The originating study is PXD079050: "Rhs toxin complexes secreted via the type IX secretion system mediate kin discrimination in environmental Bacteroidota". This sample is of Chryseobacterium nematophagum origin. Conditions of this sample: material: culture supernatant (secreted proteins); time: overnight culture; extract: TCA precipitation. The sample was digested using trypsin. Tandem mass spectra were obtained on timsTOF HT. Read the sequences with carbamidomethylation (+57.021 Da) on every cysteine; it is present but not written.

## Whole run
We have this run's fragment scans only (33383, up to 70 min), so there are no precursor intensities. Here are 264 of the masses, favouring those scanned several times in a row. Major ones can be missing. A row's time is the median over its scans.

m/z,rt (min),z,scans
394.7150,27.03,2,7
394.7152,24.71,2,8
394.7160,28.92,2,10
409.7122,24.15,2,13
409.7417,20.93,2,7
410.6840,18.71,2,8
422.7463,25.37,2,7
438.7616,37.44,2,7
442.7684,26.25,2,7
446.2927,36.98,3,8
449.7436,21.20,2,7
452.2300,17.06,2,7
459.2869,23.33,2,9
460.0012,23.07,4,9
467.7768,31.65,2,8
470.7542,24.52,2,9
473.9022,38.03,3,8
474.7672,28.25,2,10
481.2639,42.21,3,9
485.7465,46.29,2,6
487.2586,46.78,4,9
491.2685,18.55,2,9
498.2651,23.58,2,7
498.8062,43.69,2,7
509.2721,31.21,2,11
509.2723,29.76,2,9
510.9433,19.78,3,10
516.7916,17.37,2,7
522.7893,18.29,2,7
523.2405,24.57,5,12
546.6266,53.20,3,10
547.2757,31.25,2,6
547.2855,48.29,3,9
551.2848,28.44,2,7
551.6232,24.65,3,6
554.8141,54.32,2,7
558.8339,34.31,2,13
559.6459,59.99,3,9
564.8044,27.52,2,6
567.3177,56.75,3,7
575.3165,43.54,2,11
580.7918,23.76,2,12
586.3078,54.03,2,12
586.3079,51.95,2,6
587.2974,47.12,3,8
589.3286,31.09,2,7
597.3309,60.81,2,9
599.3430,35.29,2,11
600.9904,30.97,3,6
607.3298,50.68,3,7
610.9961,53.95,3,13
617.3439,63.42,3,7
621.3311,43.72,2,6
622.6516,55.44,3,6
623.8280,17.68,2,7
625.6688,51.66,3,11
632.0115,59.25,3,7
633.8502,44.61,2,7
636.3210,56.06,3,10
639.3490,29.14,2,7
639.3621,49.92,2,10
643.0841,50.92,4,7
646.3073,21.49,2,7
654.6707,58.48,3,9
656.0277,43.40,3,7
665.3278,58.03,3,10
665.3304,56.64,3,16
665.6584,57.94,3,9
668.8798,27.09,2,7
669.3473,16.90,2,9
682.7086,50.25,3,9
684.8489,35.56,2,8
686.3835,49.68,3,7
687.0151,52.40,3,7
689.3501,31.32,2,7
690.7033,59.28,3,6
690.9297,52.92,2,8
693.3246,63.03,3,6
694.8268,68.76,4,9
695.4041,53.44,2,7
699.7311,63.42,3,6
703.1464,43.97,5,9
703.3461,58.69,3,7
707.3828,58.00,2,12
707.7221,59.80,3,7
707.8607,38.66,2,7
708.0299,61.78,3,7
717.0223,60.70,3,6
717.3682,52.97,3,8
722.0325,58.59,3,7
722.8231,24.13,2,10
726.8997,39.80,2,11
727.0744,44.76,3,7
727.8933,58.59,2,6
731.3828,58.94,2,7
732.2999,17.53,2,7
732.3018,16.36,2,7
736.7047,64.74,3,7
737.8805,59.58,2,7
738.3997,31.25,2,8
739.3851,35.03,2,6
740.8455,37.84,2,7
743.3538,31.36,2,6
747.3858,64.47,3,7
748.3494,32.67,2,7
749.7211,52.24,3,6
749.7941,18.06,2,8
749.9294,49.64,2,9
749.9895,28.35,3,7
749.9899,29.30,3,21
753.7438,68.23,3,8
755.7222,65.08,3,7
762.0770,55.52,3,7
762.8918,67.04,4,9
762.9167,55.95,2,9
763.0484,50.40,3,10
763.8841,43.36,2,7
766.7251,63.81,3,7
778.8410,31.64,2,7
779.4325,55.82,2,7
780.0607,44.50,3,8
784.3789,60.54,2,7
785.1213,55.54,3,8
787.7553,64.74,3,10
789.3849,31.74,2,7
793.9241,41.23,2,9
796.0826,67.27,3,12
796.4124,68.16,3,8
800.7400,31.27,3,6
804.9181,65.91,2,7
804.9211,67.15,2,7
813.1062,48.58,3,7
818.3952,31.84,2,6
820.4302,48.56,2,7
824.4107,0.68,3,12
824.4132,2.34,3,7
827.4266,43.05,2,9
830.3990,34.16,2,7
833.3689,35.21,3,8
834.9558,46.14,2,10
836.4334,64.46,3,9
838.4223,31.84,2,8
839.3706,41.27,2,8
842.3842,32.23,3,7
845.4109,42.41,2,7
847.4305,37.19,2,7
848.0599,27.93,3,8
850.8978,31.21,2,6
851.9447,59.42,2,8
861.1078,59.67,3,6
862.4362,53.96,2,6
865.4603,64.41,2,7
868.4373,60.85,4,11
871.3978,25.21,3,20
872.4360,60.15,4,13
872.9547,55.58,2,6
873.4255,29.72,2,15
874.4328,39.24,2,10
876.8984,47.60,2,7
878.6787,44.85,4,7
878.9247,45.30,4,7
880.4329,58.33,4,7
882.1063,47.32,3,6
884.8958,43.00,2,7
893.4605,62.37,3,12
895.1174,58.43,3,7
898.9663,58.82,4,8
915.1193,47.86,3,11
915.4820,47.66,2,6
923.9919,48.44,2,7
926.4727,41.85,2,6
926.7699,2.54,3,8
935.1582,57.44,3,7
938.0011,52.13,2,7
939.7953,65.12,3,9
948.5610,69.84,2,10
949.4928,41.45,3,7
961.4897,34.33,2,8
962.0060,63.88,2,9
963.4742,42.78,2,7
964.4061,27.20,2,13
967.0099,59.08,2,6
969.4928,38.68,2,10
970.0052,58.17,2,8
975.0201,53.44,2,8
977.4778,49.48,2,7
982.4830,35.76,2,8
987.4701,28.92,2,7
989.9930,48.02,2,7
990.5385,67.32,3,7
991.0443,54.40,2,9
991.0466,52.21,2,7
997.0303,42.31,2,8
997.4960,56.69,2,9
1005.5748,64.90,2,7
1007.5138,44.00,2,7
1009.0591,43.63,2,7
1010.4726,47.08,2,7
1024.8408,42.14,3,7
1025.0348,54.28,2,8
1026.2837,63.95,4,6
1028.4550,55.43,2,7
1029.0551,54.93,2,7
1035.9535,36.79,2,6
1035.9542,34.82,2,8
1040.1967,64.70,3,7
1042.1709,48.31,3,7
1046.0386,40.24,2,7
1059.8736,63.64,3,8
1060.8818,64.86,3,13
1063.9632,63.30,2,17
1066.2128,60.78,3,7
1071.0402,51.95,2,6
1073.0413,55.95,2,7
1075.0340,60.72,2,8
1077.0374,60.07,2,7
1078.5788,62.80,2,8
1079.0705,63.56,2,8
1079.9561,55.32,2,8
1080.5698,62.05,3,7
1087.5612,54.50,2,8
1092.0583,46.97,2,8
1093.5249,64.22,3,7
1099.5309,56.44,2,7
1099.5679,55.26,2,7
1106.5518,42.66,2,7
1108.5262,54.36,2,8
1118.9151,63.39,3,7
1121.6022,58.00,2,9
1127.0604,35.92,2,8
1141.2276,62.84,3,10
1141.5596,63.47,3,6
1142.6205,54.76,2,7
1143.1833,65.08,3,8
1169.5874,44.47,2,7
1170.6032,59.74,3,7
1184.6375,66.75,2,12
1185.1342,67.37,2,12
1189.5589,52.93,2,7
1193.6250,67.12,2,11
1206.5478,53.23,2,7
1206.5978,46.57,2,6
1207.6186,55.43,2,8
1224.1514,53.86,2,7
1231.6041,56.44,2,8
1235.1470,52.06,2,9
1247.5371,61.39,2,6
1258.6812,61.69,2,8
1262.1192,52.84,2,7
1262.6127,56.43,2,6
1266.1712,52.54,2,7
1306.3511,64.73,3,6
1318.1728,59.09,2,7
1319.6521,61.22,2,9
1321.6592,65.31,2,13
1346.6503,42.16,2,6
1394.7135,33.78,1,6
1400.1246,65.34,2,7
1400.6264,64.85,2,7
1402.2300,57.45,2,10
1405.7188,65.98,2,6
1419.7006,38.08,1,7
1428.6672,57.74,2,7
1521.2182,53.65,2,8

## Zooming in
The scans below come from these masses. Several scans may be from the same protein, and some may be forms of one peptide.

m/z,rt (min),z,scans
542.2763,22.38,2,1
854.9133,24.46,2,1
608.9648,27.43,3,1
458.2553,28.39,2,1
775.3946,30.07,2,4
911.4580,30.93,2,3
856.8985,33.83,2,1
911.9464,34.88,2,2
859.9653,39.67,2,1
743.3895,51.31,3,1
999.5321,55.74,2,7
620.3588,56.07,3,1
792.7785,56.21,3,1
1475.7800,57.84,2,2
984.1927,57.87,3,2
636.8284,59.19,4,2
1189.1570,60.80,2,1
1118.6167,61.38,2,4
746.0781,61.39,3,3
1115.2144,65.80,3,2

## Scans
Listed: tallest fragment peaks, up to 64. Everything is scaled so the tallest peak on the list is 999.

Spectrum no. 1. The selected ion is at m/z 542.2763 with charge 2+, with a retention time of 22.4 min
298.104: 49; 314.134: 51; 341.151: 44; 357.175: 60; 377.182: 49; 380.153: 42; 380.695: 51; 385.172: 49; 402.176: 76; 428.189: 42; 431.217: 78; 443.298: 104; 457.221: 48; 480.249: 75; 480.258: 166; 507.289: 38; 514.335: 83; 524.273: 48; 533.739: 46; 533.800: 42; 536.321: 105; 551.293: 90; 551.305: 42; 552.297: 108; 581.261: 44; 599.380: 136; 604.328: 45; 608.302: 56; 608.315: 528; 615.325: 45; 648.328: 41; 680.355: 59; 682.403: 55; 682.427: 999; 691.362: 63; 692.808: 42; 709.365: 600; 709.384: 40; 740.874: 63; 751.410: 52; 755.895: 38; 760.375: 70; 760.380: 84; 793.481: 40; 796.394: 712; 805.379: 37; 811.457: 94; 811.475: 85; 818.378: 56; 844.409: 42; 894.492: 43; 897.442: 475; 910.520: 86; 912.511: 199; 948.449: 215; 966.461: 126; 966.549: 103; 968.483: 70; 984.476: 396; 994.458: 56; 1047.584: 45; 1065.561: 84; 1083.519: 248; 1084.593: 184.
Top candidate: VSTSTGAFASR - near certain, 99%
Ions assigned: 357.18 -> b4-H2O | 377.18 -> int TGAF | 480.26 -> y4 | 551.29 -> y5 | 608.32 -> y6 | 709.37 -> y7 | 796.39 -> y8 | 897.44 -> y9 | 966.46 -> y10-H2O | 984.48 -> y10

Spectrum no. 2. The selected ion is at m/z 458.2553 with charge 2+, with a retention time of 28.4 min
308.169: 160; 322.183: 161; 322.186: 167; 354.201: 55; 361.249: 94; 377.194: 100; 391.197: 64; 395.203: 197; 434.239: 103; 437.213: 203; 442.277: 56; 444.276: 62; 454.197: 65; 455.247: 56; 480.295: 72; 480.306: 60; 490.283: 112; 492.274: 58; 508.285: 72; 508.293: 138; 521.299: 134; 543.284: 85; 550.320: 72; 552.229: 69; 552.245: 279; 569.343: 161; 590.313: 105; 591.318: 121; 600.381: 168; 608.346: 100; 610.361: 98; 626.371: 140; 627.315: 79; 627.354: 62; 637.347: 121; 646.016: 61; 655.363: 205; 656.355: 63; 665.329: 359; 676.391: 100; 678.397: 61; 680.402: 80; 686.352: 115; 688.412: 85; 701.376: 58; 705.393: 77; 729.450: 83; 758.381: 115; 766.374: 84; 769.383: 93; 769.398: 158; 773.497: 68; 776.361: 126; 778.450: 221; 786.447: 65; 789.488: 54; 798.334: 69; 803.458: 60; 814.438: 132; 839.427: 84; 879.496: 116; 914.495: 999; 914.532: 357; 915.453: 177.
Top candidate: HGISIFNK - near certain, 99%
Ions assigned: 308.17 -> b3 | 377.19 -> b4-H2O | 391.20 -> y3-NH3 | 395.20 -> b4 | 480.30 -> a5 | 490.28 -> b5-H2O | 508.29 -> b5 | 521.30 -> y4 | 591.32 -> y5-NH3 | 608.35 -> y5 | 637.35 -> b6-H2O | 655.36 -> b6 | 769.40 -> b7 | 778.45 -> y7

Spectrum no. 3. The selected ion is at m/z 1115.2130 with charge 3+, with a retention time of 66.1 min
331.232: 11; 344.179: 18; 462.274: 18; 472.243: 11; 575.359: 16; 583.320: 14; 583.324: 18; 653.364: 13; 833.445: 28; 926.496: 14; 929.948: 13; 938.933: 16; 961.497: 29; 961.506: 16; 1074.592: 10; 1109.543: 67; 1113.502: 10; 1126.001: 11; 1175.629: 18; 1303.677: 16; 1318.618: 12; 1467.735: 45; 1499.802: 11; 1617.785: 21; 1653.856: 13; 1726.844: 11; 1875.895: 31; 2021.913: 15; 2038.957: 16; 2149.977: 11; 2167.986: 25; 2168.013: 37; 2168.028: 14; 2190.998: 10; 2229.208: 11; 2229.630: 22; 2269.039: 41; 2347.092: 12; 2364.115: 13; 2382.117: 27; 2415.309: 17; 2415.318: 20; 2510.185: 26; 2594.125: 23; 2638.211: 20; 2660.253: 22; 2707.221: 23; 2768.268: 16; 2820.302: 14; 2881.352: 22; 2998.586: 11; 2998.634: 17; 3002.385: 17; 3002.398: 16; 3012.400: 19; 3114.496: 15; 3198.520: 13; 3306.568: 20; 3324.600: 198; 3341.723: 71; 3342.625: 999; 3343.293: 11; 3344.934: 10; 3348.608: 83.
Top candidate: unassigned
Some peaks fit a peptide that may have been co-isolated: QVLDNLTMEKSDLEMQYETLQEELMALK (3+, m/z 1114.88): 331.23 -> y3 | 462.27 -> y4 | 575.36 -> y5 | 833.45 -> y7 | 961.51 -> y8 | 1074.59 -> y9 | 1175.63 -> y10 | 1467.74 -> y12 | 1726.84 -> y14 | 2038.96 -> b17 | 2167.99 -> b18 | 2269.04 -> b19 | 2382.12 -> b20 | 2510.19 -> b21 | 2660.25 -> y22 | 2768.27 -> b23 | 2881.35 -> b24 | 3002.40 -> y25 | 3012.40 -> b25

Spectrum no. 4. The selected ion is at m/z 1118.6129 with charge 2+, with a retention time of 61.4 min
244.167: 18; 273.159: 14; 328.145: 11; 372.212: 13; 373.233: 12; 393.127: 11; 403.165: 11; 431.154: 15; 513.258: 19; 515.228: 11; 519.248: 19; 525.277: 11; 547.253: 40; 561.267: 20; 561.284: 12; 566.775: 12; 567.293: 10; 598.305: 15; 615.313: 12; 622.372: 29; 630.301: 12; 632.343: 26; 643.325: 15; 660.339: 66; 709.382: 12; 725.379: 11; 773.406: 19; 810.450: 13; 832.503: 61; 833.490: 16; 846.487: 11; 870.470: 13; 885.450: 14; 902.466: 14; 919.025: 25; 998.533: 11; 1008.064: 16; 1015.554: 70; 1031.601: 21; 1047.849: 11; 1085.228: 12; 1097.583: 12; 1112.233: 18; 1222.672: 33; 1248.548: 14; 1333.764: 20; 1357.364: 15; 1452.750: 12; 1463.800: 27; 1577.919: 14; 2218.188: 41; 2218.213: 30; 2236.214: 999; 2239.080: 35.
Top candidate: VANDFIIEIFNQPIHLQPK - near certain, 99%
Ions assigned: 244.17 -> y2 | 547.25 -> b5 | 622.37 -> y5 | 632.34 -> a6 | 660.34 -> b6 | 832.50 -> y7 | 885.45 -> b8-NH3 | 902.47 -> b8 | 919.03 -> y15^2 | 998.53 -> b9-NH3 | 1015.55 -> b9 | 1463.80 -> y12 | 2236.21 -> p

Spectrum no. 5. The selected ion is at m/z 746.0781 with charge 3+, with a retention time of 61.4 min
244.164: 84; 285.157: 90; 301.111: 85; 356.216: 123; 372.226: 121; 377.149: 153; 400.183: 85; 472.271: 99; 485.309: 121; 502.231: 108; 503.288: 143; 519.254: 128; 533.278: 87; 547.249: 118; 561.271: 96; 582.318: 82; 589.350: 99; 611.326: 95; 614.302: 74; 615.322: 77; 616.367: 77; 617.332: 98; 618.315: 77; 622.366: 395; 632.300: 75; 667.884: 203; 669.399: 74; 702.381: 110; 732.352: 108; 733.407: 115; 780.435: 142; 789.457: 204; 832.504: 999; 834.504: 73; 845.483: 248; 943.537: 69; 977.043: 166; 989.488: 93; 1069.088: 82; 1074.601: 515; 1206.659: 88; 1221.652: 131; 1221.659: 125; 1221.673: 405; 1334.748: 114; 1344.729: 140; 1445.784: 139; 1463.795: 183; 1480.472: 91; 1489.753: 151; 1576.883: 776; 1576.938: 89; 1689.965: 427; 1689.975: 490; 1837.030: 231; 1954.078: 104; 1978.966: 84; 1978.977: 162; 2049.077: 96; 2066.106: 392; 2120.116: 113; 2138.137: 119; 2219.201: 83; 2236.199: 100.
Same neutral mass as scan 4, at another charge and at about the same time. Shared peaks include scan 4's b5, y2, y5, y7 and y12.
Top candidate: VANDFIIEIFNQPIHLQPK - near certain, 99%
Ions assigned: 244.16 -> y2 | 285.16 -> b3 | 301.11 -> int AND | 356.22 -> int IIE | 372.23 -> y3 | 400.18 -> b4 | 472.27 -> y8-NH3^2 | 485.31 -> y4 | 503.29 -> int FIIE | 519.25 -> a5 | 547.25 -> b5 | 622.37 -> y5 | 667.88 -> y11^2 | 780.44 -> y13-NH3^2 | 832.50 -> y7 | 845.48 -> y14^2 | 943.54 -> y8-NH3 | 1069.09 -> y18^2 | 1074.60 -> y9 | 1221.67 -> y10 | 1334.75 -> y11 | 1445.78 -> y12-H2O | 1463.80 -> y12 | 1576.88 -> y13 | 1689.97 -> y14 | 1837.03 -> y15 | 2049.08 -> y17-NH3 | 2066.11 -> y17 | 2120.12 -> y18-NH3 | 2236.20 -> p

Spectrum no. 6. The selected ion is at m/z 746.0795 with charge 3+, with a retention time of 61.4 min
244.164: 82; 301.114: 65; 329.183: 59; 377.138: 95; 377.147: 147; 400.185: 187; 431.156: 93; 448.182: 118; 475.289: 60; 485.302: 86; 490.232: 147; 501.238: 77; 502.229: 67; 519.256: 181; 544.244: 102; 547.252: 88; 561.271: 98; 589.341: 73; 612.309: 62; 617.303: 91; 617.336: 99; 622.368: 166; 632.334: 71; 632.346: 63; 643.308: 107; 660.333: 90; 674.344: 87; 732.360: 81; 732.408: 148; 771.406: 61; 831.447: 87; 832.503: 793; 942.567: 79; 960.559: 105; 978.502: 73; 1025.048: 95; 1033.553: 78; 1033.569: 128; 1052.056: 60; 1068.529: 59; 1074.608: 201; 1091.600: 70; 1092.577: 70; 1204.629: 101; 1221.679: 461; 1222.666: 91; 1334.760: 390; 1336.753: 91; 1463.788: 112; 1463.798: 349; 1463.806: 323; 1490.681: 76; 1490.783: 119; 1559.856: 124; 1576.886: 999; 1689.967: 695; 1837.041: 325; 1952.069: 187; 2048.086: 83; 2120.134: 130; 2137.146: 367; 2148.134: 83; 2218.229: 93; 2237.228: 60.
The same precursor as scan 5 and at about the same time. Recurring here: scan 5's y7, y9, y10, y11, y12, y13, y14 and y15.
Top candidate: VANDFIIEIFNQPIHLQPK - near certain, 99%
Ions assigned: 244.16 -> y2 | 301.11 -> int AND | 377.15 -> int NDF | 400.19 -> b4 | 448.18 -> int ANDF | 485.30 -> y4 | 490.23 -> int NDFI | 519.26 -> a5 | 547.25 -> b5 | 622.37 -> y5 | 643.31 -> b6-NH3 | 660.33 -> b6 | 732.41 -> y12^2 | 832.50 -> y7 | 960.56 -> y8 | 1025.05 -> y17-NH3^2 | 1033.55 -> y17^2 | 1074.61 -> y9 | 1221.68 -> y10 | 1334.76 -> y11 | 1463.80 -> y12 | 1559.86 -> y13-NH3 | 1576.89 -> y13 | 1689.97 -> y14 | 1837.04 -> y15 | 1952.07 -> y16 | 2048.09 -> y17-H2O | 2120.13 -> y18-NH3 | 2137.15 -> y18

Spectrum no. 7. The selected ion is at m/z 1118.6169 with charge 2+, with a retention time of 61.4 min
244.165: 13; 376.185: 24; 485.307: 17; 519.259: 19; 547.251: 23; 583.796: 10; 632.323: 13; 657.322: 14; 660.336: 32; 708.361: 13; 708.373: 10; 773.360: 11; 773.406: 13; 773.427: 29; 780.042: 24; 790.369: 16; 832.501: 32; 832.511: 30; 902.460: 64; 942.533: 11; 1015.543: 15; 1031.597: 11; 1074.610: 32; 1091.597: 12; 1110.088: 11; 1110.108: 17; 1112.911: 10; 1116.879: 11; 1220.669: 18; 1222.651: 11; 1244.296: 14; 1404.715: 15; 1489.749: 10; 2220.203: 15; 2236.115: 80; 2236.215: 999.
Same neutral mass as scan 6, in a different charge state and at about the same time. Recurring here: scan 6's b5, b6, y2, y4, y7 and y9.
Top candidate: VANDFIIEIFNQPIHLQPK - near certain, 99%
Ions assigned: 244.17 -> y2 | 485.31 -> y4 | 519.26 -> a5 | 547.25 -> b5 | 660.34 -> b6 | 773.43 -> b7 | 832.50 -> y7 | 902.46 -> b8 | 1015.54 -> b9 | 1074.61 -> y9 | 1110.09 -> p-NH3^2 | 1404.72 -> b12 | 2236.22 -> p

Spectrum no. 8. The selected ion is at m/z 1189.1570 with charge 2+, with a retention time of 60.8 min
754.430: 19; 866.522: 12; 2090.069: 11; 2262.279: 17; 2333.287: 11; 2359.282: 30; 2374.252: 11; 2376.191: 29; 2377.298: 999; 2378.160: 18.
Top candidate: N[Deamidated]GLLLIELHSLQPELTSSNIGK - toss-up, 40%; or other - toss-up, 60%
Ions assigned: 754.43 -> b7 | 2262.28 -> y21 | 2377.30 -> p

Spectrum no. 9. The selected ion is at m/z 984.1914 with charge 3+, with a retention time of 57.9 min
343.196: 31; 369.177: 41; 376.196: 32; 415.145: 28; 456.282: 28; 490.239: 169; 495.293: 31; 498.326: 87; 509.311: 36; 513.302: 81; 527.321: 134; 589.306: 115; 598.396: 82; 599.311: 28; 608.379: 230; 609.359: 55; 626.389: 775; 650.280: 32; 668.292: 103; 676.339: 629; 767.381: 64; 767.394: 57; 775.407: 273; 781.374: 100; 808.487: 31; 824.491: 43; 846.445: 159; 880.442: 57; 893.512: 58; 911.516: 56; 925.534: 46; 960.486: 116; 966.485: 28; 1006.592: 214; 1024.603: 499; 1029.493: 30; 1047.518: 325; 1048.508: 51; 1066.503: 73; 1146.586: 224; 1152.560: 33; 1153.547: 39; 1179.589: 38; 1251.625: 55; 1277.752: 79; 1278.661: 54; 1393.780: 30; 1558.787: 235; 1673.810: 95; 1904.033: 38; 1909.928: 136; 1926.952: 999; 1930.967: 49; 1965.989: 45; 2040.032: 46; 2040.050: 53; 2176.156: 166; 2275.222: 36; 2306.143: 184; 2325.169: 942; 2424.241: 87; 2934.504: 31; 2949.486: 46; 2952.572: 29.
Top candidate: LQTLAVPTSIPGVDPSDIVSNAVSVNSNR - near certain, 99%
Ions assigned: 343.20 -> b3 | 369.18 -> int PGVD | 376.20 -> y3 | 415.15 -> int DPSD | 456.28 -> b4 | 490.24 -> y4 | 509.31 -> b5-H2O | 527.32 -> b5 | 589.31 -> y5 | 598.40 -> a6 | 608.38 -> b6-H2O | 609.36 -> b6-NH3 | 626.39 -> b6 | 676.34 -> y6 | 775.41 -> y7 | 824.49 -> b8 | 846.45 -> y8 | 893.51 -> b9-H2O | 911.52 -> b9 | 960.49 -> y9 | 1006.59 -> b10-H2O | 1024.60 -> b10 | 1047.52 -> y10 | 1146.59 -> y11 | 1277.75 -> b13 | 1558.79 -> y15 | 1673.81 -> y16 | 1904.03 -> b19 | 1909.93 -> y19-NH3 | 1926.95 -> y19 | 2040.03 -> y20 | 2176.16 -> b22 | 2275.22 -> b23 | 2325.17 -> y23 | 2424.24 -> y24

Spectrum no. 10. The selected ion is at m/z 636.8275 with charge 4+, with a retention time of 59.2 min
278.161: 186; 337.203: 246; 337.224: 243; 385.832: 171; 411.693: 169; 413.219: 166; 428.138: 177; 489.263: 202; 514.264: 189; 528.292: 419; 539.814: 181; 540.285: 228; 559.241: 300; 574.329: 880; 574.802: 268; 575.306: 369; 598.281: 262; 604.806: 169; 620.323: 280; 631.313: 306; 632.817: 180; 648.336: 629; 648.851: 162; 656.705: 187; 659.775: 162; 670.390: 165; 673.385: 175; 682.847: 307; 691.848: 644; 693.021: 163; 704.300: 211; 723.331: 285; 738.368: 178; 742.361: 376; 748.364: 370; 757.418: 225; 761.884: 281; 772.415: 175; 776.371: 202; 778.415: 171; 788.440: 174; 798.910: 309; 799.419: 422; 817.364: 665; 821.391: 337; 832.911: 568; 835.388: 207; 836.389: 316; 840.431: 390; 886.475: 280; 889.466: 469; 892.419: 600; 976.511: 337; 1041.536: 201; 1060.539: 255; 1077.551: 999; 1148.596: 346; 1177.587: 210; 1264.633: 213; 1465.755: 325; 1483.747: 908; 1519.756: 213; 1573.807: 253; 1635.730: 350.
Top candidate: IYDAN[Deamidated]GLSLLTSFATSTDVAEAKR - very likely, 90%
Ions assigned: 337.20 -> y6^2 | 574.33 -> y5 | 574.80 -> y11^2 | 575.31 -> y11^2 isotope | 648.34 -> y12^2 | 682.85 -> y13-H2O^2 | 691.85 -> y13^2 | 742.36 -> y14^2 | 748.36 -> b7 | 788.44 -> y7 | 798.91 -> y15^2 | 817.36 -> b8-H2O | 835.39 -> b8 | 889.47 -> y8 | 976.51 -> y9 | 1041.54 -> y20^2 | 1060.54 -> y10-NH3 | 1077.55 -> y10 | 1148.60 -> y11 | 1465.76 -> y14-H2O | 1483.75 -> y14

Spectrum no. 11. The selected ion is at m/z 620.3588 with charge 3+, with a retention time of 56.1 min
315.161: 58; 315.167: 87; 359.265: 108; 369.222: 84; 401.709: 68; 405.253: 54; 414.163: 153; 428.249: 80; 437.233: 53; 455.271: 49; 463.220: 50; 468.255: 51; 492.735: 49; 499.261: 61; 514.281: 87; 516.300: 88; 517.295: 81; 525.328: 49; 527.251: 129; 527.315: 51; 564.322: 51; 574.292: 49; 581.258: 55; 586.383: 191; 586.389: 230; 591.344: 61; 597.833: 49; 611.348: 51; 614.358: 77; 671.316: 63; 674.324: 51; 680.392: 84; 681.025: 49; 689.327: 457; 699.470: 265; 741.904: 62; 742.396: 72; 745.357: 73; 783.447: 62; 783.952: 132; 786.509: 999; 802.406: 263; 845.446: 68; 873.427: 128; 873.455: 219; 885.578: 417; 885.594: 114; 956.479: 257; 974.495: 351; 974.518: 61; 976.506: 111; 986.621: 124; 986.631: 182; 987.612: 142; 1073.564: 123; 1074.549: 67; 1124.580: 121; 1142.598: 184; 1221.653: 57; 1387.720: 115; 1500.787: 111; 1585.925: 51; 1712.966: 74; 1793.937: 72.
Top candidate: KFPNSDLATVSINLLKV - near certain, 99%
Ions assigned: 315.17 -> int SIN | 359.27 -> y3 | 401.71 -> b7^2 | 414.16 -> int PNSD | 428.25 -> int SINL | 437.23 -> b8^2 | 574.29 -> b5 | 586.39 -> y5 | 614.36 -> p-H2O^3 | 671.32 -> b6-H2O | 689.33 -> b6 | 699.47 -> y6 | 741.90 -> b14-H2O^2 | 742.40 -> b14-NH3^2 | 783.45 -> y15-H2O^2 | 783.95 -> y15-NH3^2 | 786.51 -> y7 | 802.41 -> b7 | 845.45 -> a8 | 873.46 -> b8 | 885.58 -> y8 | 956.48 -> b9-H2O | 974.50 -> b9 | 986.62 -> y9 | 1073.56 -> b10 | 1142.60 -> b11-H2O | 1387.72 -> b13 | 1500.79 -> b14 | 1712.97 -> y16-H2O

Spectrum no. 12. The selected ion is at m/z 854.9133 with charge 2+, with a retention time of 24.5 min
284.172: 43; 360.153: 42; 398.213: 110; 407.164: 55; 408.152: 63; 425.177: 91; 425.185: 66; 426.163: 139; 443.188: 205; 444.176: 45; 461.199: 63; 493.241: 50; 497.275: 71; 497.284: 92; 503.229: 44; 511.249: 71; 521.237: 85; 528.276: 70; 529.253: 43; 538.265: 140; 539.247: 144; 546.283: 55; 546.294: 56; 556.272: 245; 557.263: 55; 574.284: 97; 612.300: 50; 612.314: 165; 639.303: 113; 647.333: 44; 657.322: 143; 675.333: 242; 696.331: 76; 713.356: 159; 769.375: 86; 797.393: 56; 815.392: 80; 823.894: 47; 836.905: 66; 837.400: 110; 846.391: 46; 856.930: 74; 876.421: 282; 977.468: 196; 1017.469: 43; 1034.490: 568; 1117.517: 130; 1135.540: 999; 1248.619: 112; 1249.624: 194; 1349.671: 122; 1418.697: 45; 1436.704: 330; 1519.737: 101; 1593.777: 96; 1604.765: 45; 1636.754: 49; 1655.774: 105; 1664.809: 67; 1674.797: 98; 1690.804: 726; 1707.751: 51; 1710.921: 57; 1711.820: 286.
Top candidate: NGTSTITGTYTDVNHK - near certain, 99%
Ions assigned: 284.17 -> y2 | 360.15 -> b4 | 398.21 -> y3 | 443.19 -> b5-H2O | 444.18 -> b5-NH3 | 461.20 -> b5 | 497.28 -> y4 | 556.27 -> b6-H2O | 557.26 -> b6-NH3 | 574.28 -> b6 | 612.31 -> y5 | 647.33 -> a7 | 657.32 -> b7-H2O | 675.33 -> b7 | 696.33 -> y6-NH3 | 713.36 -> y6 | 769.38 -> y14^2 | 815.39 -> b9-H2O | 846.39 -> p-NH3^2 | 876.42 -> y7 | 977.47 -> y8 | 1017.47 -> y9-NH3 | 1034.49 -> y9 | 1117.52 -> y10-H2O | 1135.54 -> y10 | 1248.62 -> y11 | 1349.67 -> y12 | 1418.70 -> y13-H2O | 1436.70 -> y13 | 1519.74 -> y14-H2O

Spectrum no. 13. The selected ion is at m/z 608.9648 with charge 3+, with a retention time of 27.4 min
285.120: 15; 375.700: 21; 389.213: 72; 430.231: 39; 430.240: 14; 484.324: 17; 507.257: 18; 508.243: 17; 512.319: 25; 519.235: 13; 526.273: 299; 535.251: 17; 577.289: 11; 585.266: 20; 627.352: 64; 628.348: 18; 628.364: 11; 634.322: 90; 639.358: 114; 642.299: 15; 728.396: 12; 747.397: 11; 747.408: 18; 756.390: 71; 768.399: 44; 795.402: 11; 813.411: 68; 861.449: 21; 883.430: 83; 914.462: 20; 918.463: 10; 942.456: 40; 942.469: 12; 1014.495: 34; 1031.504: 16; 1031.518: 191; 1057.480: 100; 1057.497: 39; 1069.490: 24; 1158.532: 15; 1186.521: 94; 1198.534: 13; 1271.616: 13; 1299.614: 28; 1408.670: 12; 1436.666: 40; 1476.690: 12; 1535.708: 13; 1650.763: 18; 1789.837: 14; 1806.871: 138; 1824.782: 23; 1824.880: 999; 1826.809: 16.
Top candidate: IREIDEGEDEIHVDR - near certain, 99%
Ions assigned: 375.70 -> y6-H2O^2 | 389.21 -> y3 | 484.32 -> a4 | 512.32 -> b4 | 519.24 -> y13^3 | 526.27 -> y4 | 535.25 -> y9^2 | 627.35 -> b5 | 639.36 -> y5 | 728.40 -> a6 | 756.39 -> b6 | 768.40 -> y6 | 795.40 -> b7-H2O | 813.41 -> b7 | 883.43 -> y7 | 914.46 -> a8 | 942.46 -> b8 | 1057.48 -> b9 | 1069.49 -> y9 | 1158.53 -> a10 | 1186.52 -> b10 | 1198.53 -> y10 | 1271.62 -> a11 | 1299.61 -> b11 | 1408.67 -> a12 | 1436.67 -> b12 | 1650.76 -> b14 | 1824.88 -> p

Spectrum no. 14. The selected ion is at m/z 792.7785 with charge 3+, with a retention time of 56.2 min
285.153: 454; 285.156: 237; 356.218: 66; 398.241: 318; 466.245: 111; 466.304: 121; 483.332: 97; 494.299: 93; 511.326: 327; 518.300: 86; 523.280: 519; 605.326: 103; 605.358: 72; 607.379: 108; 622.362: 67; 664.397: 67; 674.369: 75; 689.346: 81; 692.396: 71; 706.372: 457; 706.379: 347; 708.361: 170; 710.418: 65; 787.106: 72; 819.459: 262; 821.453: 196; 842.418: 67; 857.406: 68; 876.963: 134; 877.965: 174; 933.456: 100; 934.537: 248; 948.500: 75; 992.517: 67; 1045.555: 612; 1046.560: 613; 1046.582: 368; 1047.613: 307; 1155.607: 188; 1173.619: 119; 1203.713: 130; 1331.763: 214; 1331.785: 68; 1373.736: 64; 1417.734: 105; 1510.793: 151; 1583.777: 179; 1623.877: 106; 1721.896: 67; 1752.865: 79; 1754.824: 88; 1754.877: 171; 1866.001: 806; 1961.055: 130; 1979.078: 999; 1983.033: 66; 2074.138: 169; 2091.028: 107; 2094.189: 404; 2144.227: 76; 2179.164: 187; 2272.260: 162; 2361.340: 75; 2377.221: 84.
Top candidate: NGLLLIELHSLQPELTSSNIGK - near certain, 99%
Ions assigned: 285.16 -> b3 | 356.22 -> int LIE | 398.24 -> b4 | 466.25 -> y9-NH3^2 | 483.33 -> a5 | 494.30 -> b5-NH3 | 511.33 -> b5 | 518.30 -> y5 | 523.28 -> y10^2 | 605.33 -> y6 | 607.38 -> b6-NH3 | 689.35 -> y7-NH3 | 706.37 -> y7 | 787.11 -> p-NH3^3 | 819.46 -> y8 | 876.96 -> y16^2 | 948.50 -> y9 | 1045.56 -> y10 | 1046.56 -> y10 isotope | 1046.58 -> y19^2 | 1155.61 -> y11-H2O | 1173.62 -> y11 | 1203.71 -> b11 | 1331.76 -> b12 | 1373.74 -> y13 | 1510.79 -> y14 | 1623.88 -> y15 | 1866.00 -> y17 | 1961.06 -> y18-H2O | 1979.08 -> y18 | 2074.14 -> y19-H2O

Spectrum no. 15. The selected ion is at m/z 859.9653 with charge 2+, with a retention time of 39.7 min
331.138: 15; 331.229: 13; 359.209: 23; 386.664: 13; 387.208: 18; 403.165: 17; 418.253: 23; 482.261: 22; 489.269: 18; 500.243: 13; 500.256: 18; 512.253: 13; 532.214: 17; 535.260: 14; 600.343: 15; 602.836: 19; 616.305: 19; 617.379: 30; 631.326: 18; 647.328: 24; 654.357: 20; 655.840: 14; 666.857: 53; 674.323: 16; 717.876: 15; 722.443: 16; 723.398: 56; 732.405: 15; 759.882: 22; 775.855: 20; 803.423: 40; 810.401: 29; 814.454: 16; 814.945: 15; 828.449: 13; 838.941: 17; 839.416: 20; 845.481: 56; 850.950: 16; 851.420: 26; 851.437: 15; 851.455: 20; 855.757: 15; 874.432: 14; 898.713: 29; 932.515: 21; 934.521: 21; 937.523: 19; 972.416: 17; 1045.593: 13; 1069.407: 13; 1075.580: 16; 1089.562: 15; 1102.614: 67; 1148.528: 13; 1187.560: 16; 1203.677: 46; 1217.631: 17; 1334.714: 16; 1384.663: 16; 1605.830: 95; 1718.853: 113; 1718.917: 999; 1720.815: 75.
Top candidate: ICLETGLSIDKNLSR - near certain, 99%
Ions assigned: 359.21 -> a3 | 387.21 -> b3 | 403.17 -> int CLE | 489.27 -> y4 | 600.34 -> y5-NH3 | 617.38 -> y5 | 666.86 -> y12^2 | 674.32 -> b6 | 723.40 -> y13^2 | 732.41 -> y6 | 803.42 -> y14^2 | 828.45 -> y7-NH3 | 845.48 -> y7 | 850.95 -> p-H2O^2 | 851.44 -> p-NH3^2 | 851.46 -> p-H2O^2 isotope | 874.43 -> b8 | 932.52 -> y8 | 1045.59 -> y9 | 1102.61 -> y10 | 1203.68 -> y11 | 1605.83 -> y14 | 1718.92 -> p

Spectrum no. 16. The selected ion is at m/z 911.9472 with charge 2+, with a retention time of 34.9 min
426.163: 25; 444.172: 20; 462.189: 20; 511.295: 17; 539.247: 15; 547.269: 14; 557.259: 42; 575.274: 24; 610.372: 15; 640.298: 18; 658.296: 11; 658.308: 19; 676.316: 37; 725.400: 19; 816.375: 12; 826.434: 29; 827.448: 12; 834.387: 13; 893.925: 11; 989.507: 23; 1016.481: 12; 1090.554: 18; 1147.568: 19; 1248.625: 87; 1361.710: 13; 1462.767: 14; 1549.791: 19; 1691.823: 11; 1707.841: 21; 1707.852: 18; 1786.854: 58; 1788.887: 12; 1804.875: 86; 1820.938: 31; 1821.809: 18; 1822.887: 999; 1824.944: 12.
Top candidate: N[Deamidated]GTSTITGTYTDVNHKL - near certain, 98%
Ions assigned: 444.17 -> b5-H2O | 462.19 -> b5 | 511.30 -> y4 | 547.27 -> a6 | 557.26 -> b6-H2O | 575.27 -> b6 | 610.37 -> y5 | 658.31 -> b7-H2O | 676.32 -> b7 | 725.40 -> y6 | 816.38 -> b9-H2O | 826.43 -> y7 | 834.39 -> b9 | 989.51 -> y8 | 1090.55 -> y9 | 1147.57 -> y10 | 1248.63 -> y11 | 1361.71 -> y12 | 1462.77 -> y13 | 1549.79 -> y14 | 1707.85 -> y16 | 1822.89 -> p

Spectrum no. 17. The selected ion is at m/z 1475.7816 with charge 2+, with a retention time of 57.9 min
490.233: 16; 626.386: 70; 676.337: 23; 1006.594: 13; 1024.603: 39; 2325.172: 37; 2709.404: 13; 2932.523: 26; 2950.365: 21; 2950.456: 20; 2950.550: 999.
Same neutral mass as scan 9, in a different charge state and at about the same time. Shared peaks include that scan's b6, b10, y4, y6 and y23.
Top candidate: LQTLAVPTSIPGVDPSDIVSNAVSVNSNR - toss-up, 60%; or other - toss-up, 40%
Ions assigned: 490.23 -> y4 | 626.39 -> b6 | 676.34 -> y6 | 1006.59 -> b10-H2O | 1024.60 -> b10 | 2325.17 -> y23 | 2709.40 -> y27 | 2950.55 -> p

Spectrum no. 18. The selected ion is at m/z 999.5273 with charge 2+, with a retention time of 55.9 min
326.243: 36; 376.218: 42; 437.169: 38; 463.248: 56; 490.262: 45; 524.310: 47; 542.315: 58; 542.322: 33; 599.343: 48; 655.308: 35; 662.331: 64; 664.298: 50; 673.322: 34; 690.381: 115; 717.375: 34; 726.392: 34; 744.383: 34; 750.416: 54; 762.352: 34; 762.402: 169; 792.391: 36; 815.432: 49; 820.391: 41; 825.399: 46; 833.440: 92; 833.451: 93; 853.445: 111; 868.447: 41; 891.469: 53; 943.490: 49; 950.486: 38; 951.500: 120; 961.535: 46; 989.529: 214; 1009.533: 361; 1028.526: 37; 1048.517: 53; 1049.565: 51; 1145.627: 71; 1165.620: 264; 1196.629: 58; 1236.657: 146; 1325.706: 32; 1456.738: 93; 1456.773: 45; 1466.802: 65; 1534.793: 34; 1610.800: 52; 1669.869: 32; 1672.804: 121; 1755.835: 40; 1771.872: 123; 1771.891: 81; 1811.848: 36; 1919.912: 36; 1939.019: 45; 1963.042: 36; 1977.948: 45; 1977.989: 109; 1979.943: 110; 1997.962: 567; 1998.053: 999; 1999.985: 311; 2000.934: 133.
Top candidate: LLVSEGYAGVGVYNLSTGAK - near certain, 99%
Ions assigned: 326.24 -> b3 | 376.22 -> y4 | 437.17 -> int SEGY | 463.25 -> y5 | 490.26 -> int VYNL | 524.31 -> b5-H2O | 542.32 -> b5 | 599.34 -> b6 | 690.38 -> y7 | 744.38 -> b7-H2O | 762.40 -> b7 | 815.43 -> b8-H2O | 833.44 -> b8 | 853.45 -> y8 | 961.54 -> a10 | 989.53 -> b10 | 1009.53 -> y10 | 1028.53 -> b11-H2O | 1145.63 -> b12 | 1165.62 -> y12 | 1236.66 -> y13 | 1456.74 -> y15 | 1672.80 -> y17 | 1771.89 -> y18 | 1998.05 -> p

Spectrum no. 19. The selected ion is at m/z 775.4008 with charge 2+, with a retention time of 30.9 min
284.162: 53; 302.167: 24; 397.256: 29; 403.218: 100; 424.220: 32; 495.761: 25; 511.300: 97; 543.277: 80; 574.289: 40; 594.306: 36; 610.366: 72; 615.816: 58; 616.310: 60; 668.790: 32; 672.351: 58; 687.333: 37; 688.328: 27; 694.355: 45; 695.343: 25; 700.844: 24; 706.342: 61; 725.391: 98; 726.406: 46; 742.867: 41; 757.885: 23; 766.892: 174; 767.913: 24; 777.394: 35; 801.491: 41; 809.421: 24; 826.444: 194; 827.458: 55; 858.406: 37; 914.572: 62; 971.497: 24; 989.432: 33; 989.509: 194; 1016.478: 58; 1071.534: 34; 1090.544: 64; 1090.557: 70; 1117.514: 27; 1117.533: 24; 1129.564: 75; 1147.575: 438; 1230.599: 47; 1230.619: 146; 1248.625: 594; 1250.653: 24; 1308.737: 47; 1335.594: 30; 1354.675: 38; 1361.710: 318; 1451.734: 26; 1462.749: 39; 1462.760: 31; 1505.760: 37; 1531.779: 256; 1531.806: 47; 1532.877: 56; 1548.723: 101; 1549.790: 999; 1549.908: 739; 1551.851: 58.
Against scan 16, this peptide measures about 273.09 Da lighter. The peaks in common include that scan's y6, y7, y8, y9, y10, y11, y12 and y13. Shifted by that mass: scan 16's b7 to 403.22 (b4 here).
Top candidate: STITGTYTDVNHKL - near certain, 99%
Ions assigned: 284.16 -> b3-H2O | 302.17 -> b3 | 397.26 -> y3 | 403.22 -> b4 | 511.30 -> y4 | 543.28 -> b6-H2O | 574.29 -> y10^2 | 610.37 -> y5 | 615.82 -> y11-H2O^2 | 616.31 -> y11-NH3^2 | 672.35 -> y12-H2O^2 | 700.84 -> b13-H2O^2 | 706.34 -> b7-H2O | 725.39 -> y6 | 766.89 -> p-NH3^2 | 809.42 -> y7-NH3 | 826.44 -> y7 | 971.50 -> y8-H2O | 989.51 -> y8 | 1090.56 -> y9 | 1129.56 -> y10-H2O | 1147.58 -> y10 | 1230.62 -> y11-H2O | 1248.63 -> y11 | 1361.71 -> y12 | 1462.75 -> y13 | 1549.79 -> p

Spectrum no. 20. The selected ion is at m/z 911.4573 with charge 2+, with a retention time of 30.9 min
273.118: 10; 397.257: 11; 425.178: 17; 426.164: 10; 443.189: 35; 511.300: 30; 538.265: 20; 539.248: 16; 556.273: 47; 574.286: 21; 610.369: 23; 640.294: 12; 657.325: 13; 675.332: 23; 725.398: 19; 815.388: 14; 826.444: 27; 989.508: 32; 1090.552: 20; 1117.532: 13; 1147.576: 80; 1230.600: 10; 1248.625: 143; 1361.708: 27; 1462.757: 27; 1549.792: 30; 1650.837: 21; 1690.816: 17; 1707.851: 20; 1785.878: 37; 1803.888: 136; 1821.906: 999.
Relative to scan 16, the neutral mass is about 0.98 Da lighter. The peaks in common include scan 16's y8, y9, y10, y11, y12, y13, y14 and y16. Moved by the same mass: scan 16's b6 to 574.29, b7 to 675.33.
Top candidate: NGTSTITGTYTDVNHKL - near certain, 99%
Ions assigned: 273.12 -> b3 | 397.26 -> y3 | 443.19 -> b5-H2O | 511.30 -> y4 | 556.27 -> b6-H2O | 574.29 -> b6 | 610.37 -> y5 | 657.33 -> b7-H2O | 675.33 -> b7 | 725.40 -> y6 | 815.39 -> b9-H2O | 826.44 -> y7 | 989.51 -> y8 | 1090.55 -> y9 | 1147.58 -> y10 | 1248.63 -> y11 | 1361.71 -> y12 | 1462.76 -> y13 | 1549.79 -> y14 | 1650.84 -> y15 | 1690.82 -> b16 | 1707.85 -> y16 | 1821.91 -> p

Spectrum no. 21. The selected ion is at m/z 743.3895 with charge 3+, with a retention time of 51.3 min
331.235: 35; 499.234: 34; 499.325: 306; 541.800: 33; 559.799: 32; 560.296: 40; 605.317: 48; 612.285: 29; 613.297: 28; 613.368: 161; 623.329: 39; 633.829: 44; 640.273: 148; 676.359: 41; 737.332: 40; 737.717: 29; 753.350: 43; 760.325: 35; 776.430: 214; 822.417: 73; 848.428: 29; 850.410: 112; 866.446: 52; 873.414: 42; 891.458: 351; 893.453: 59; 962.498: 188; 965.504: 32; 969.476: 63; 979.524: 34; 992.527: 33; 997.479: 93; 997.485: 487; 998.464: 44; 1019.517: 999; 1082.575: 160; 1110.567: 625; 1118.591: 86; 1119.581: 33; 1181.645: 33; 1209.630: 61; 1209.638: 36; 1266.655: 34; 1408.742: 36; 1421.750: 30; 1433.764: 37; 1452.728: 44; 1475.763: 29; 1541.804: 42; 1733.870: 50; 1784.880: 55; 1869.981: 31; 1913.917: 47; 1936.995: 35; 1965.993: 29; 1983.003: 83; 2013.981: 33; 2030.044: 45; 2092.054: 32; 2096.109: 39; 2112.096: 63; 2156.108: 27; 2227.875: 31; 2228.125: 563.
Top candidate: MLEEHPLFLVGADYNPAALK - near certain, 99%
Ions assigned: 331.24 -> y3 | 499.33 -> y5 | 559.80 -> y11^2 | 560.30 -> y11^2 isotope | 605.32 -> b10^2 | 612.29 -> a5 | 613.37 -> y6 | 633.83 -> b11^2 | 640.27 -> b5 | 737.33 -> b6 | 737.72 -> p-NH3^3 | 776.43 -> y7 | 822.42 -> a7 | 850.41 -> b7 | 891.46 -> y8 | 962.50 -> y9 | 992.53 -> y18^2 | 997.48 -> b8 | 1019.52 -> y10 | 1082.58 -> a9 | 1110.57 -> b9 | 1118.59 -> y11 | 1181.65 -> a10 | 1209.63 -> b10 | 1266.66 -> b11 | 1452.73 -> b13 | 1965.99 -> y18-H2O

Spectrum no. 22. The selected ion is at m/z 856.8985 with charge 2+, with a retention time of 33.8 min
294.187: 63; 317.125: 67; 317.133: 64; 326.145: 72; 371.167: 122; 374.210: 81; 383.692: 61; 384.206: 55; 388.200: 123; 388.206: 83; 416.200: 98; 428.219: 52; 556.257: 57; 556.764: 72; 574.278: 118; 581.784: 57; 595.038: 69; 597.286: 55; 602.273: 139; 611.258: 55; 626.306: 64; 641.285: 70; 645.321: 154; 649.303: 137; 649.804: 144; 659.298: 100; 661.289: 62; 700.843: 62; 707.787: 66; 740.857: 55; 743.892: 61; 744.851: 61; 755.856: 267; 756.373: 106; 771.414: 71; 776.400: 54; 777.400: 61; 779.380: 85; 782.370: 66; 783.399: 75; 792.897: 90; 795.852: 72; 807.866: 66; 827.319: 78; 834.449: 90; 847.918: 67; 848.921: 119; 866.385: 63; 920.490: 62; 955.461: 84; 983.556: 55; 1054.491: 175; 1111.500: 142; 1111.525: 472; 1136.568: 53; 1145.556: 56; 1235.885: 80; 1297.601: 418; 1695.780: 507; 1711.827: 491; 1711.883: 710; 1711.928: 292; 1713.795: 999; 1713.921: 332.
Top candidate: AMNVWGSGGAHSTYFK - very likely, 90%
Ions assigned: 317.13 -> b3 | 326.15 -> int HST | 388.20 -> a4 | 416.20 -> b4 | 556.26 -> y11^2 | 556.76 -> y11^2 isotope | 574.28 -> a5 | 602.27 -> b5 | 641.29 -> b6-H2O | 645.32 -> y5 | 649.30 -> y12^2 | 649.80 -> y12^2 isotope | 659.30 -> b6 | 755.86 -> y14^2 | 782.37 -> y6 | 1054.49 -> y10 | 1111.53 -> y11 | 1297.60 -> y12

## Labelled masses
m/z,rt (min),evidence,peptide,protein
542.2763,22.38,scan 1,VSTSTGAFASR,Class I SAM-dependent methyltransferase (A0A3M7LCP4)
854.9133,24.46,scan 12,NGTSTITGTYTDVNHK,LVIVD repeat-containing protein (A0A3M7LEA9)
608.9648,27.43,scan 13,IREIDEGEDEIHVDR,Class I SAM-dependent methyltransferase (A0A3M7LCP4)
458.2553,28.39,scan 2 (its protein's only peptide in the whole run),HGISIFNK,DUF4268 domain-containing protein (A0A3M7L7H9) (rests on one peptide)
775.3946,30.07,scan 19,STITGTYTDVNHKL,LVIVD repeat-containing protein (A0A3M7LEA9)
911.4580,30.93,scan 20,NGTSTITGTYTDVNHKL,LVIVD repeat-containing protein (A0A3M7LEA9)
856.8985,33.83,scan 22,AMNVWGSGGAHSTYFK,Class I SAM-dependent methyltransferase (A0A3M7LCP4)
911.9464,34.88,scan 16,N[Deamidated]GTSTITGTYTDVNHKL,LVIVD repeat-containing protein (A0A3M7LEA9)
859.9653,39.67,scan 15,ICLETGLSIDKNLSR,Class I SAM-dependent methyltransferase (A0A3M7LCP4)
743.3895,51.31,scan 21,MLEEHPLFLVGADYNPAALK,Class I SAM-dependent methyltransferase (A0A3M7LCP4)
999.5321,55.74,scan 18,LLVSEGYAGVGVYNLSTGAK,LVIVD repeat-containing protein (A0A3M7LEA9)
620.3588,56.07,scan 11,KFPNSDLATVSINLLKV,Class I SAM-dependent methyltransferase (A0A3M7LCP4)
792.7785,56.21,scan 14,NGLLLIELHSLQPELTSSNIGK,Class I SAM-dependent methyltransferase (A0A3M7LCP4)
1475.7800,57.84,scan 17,LQTLAVPTSIPGVDPSDIVSNAVSVNSNR (uncertain),"LVIVD repeat-containing protein (A0A3M7LEA9), if the peptide is right"
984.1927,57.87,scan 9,LQTLAVPTSIPGVDPSDIVSNAVSVNSNR,LVIVD repeat-containing protein (A0A3M7LEA9)
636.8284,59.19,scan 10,IYDAN[Deamidated]GLSLLTSFATSTDVAEAKR,LVIVD repeat-containing protein (A0A3M7LEA9)
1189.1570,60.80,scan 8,N[Deamidated]GLLLIELHSLQPELTSSNIGK (only a guess),"Class I SAM-dependent methyltransferase (A0A3M7LCP4), if the peptide is right"
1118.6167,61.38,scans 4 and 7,VANDFIIEIFNQPIHLQPK,Class I SAM-dependent methyltransferase (A0A3M7LCP4)
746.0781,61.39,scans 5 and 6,VANDFIIEIFNQPIHLQPK,Class I SAM-dependent methyltransferase (A0A3M7LCP4)
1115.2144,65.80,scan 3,unknown,-

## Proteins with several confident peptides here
- Scans 1, 4, 5, 6, 7, 11, 13, 14, 15, 21 and 22: 8 peptides of Class I SAM-dependent methyltransferase (D1632_04635, A0A3M7LCP4). These scans cover residues 256-305, 334-353, 418-428, 455-476 and 502-533 of its 533 residues. Scan 8 may belong here too.
- Scans 9, 10, 12, 16, 18, 19 and 20: 6 peptides of LVIVD repeat-containing protein (D1632_05215, A0A3M7LEA9). These scans cover residues 254-277, 286-334 and 541-557 of its 557 residues. Scan 17 may belong here too.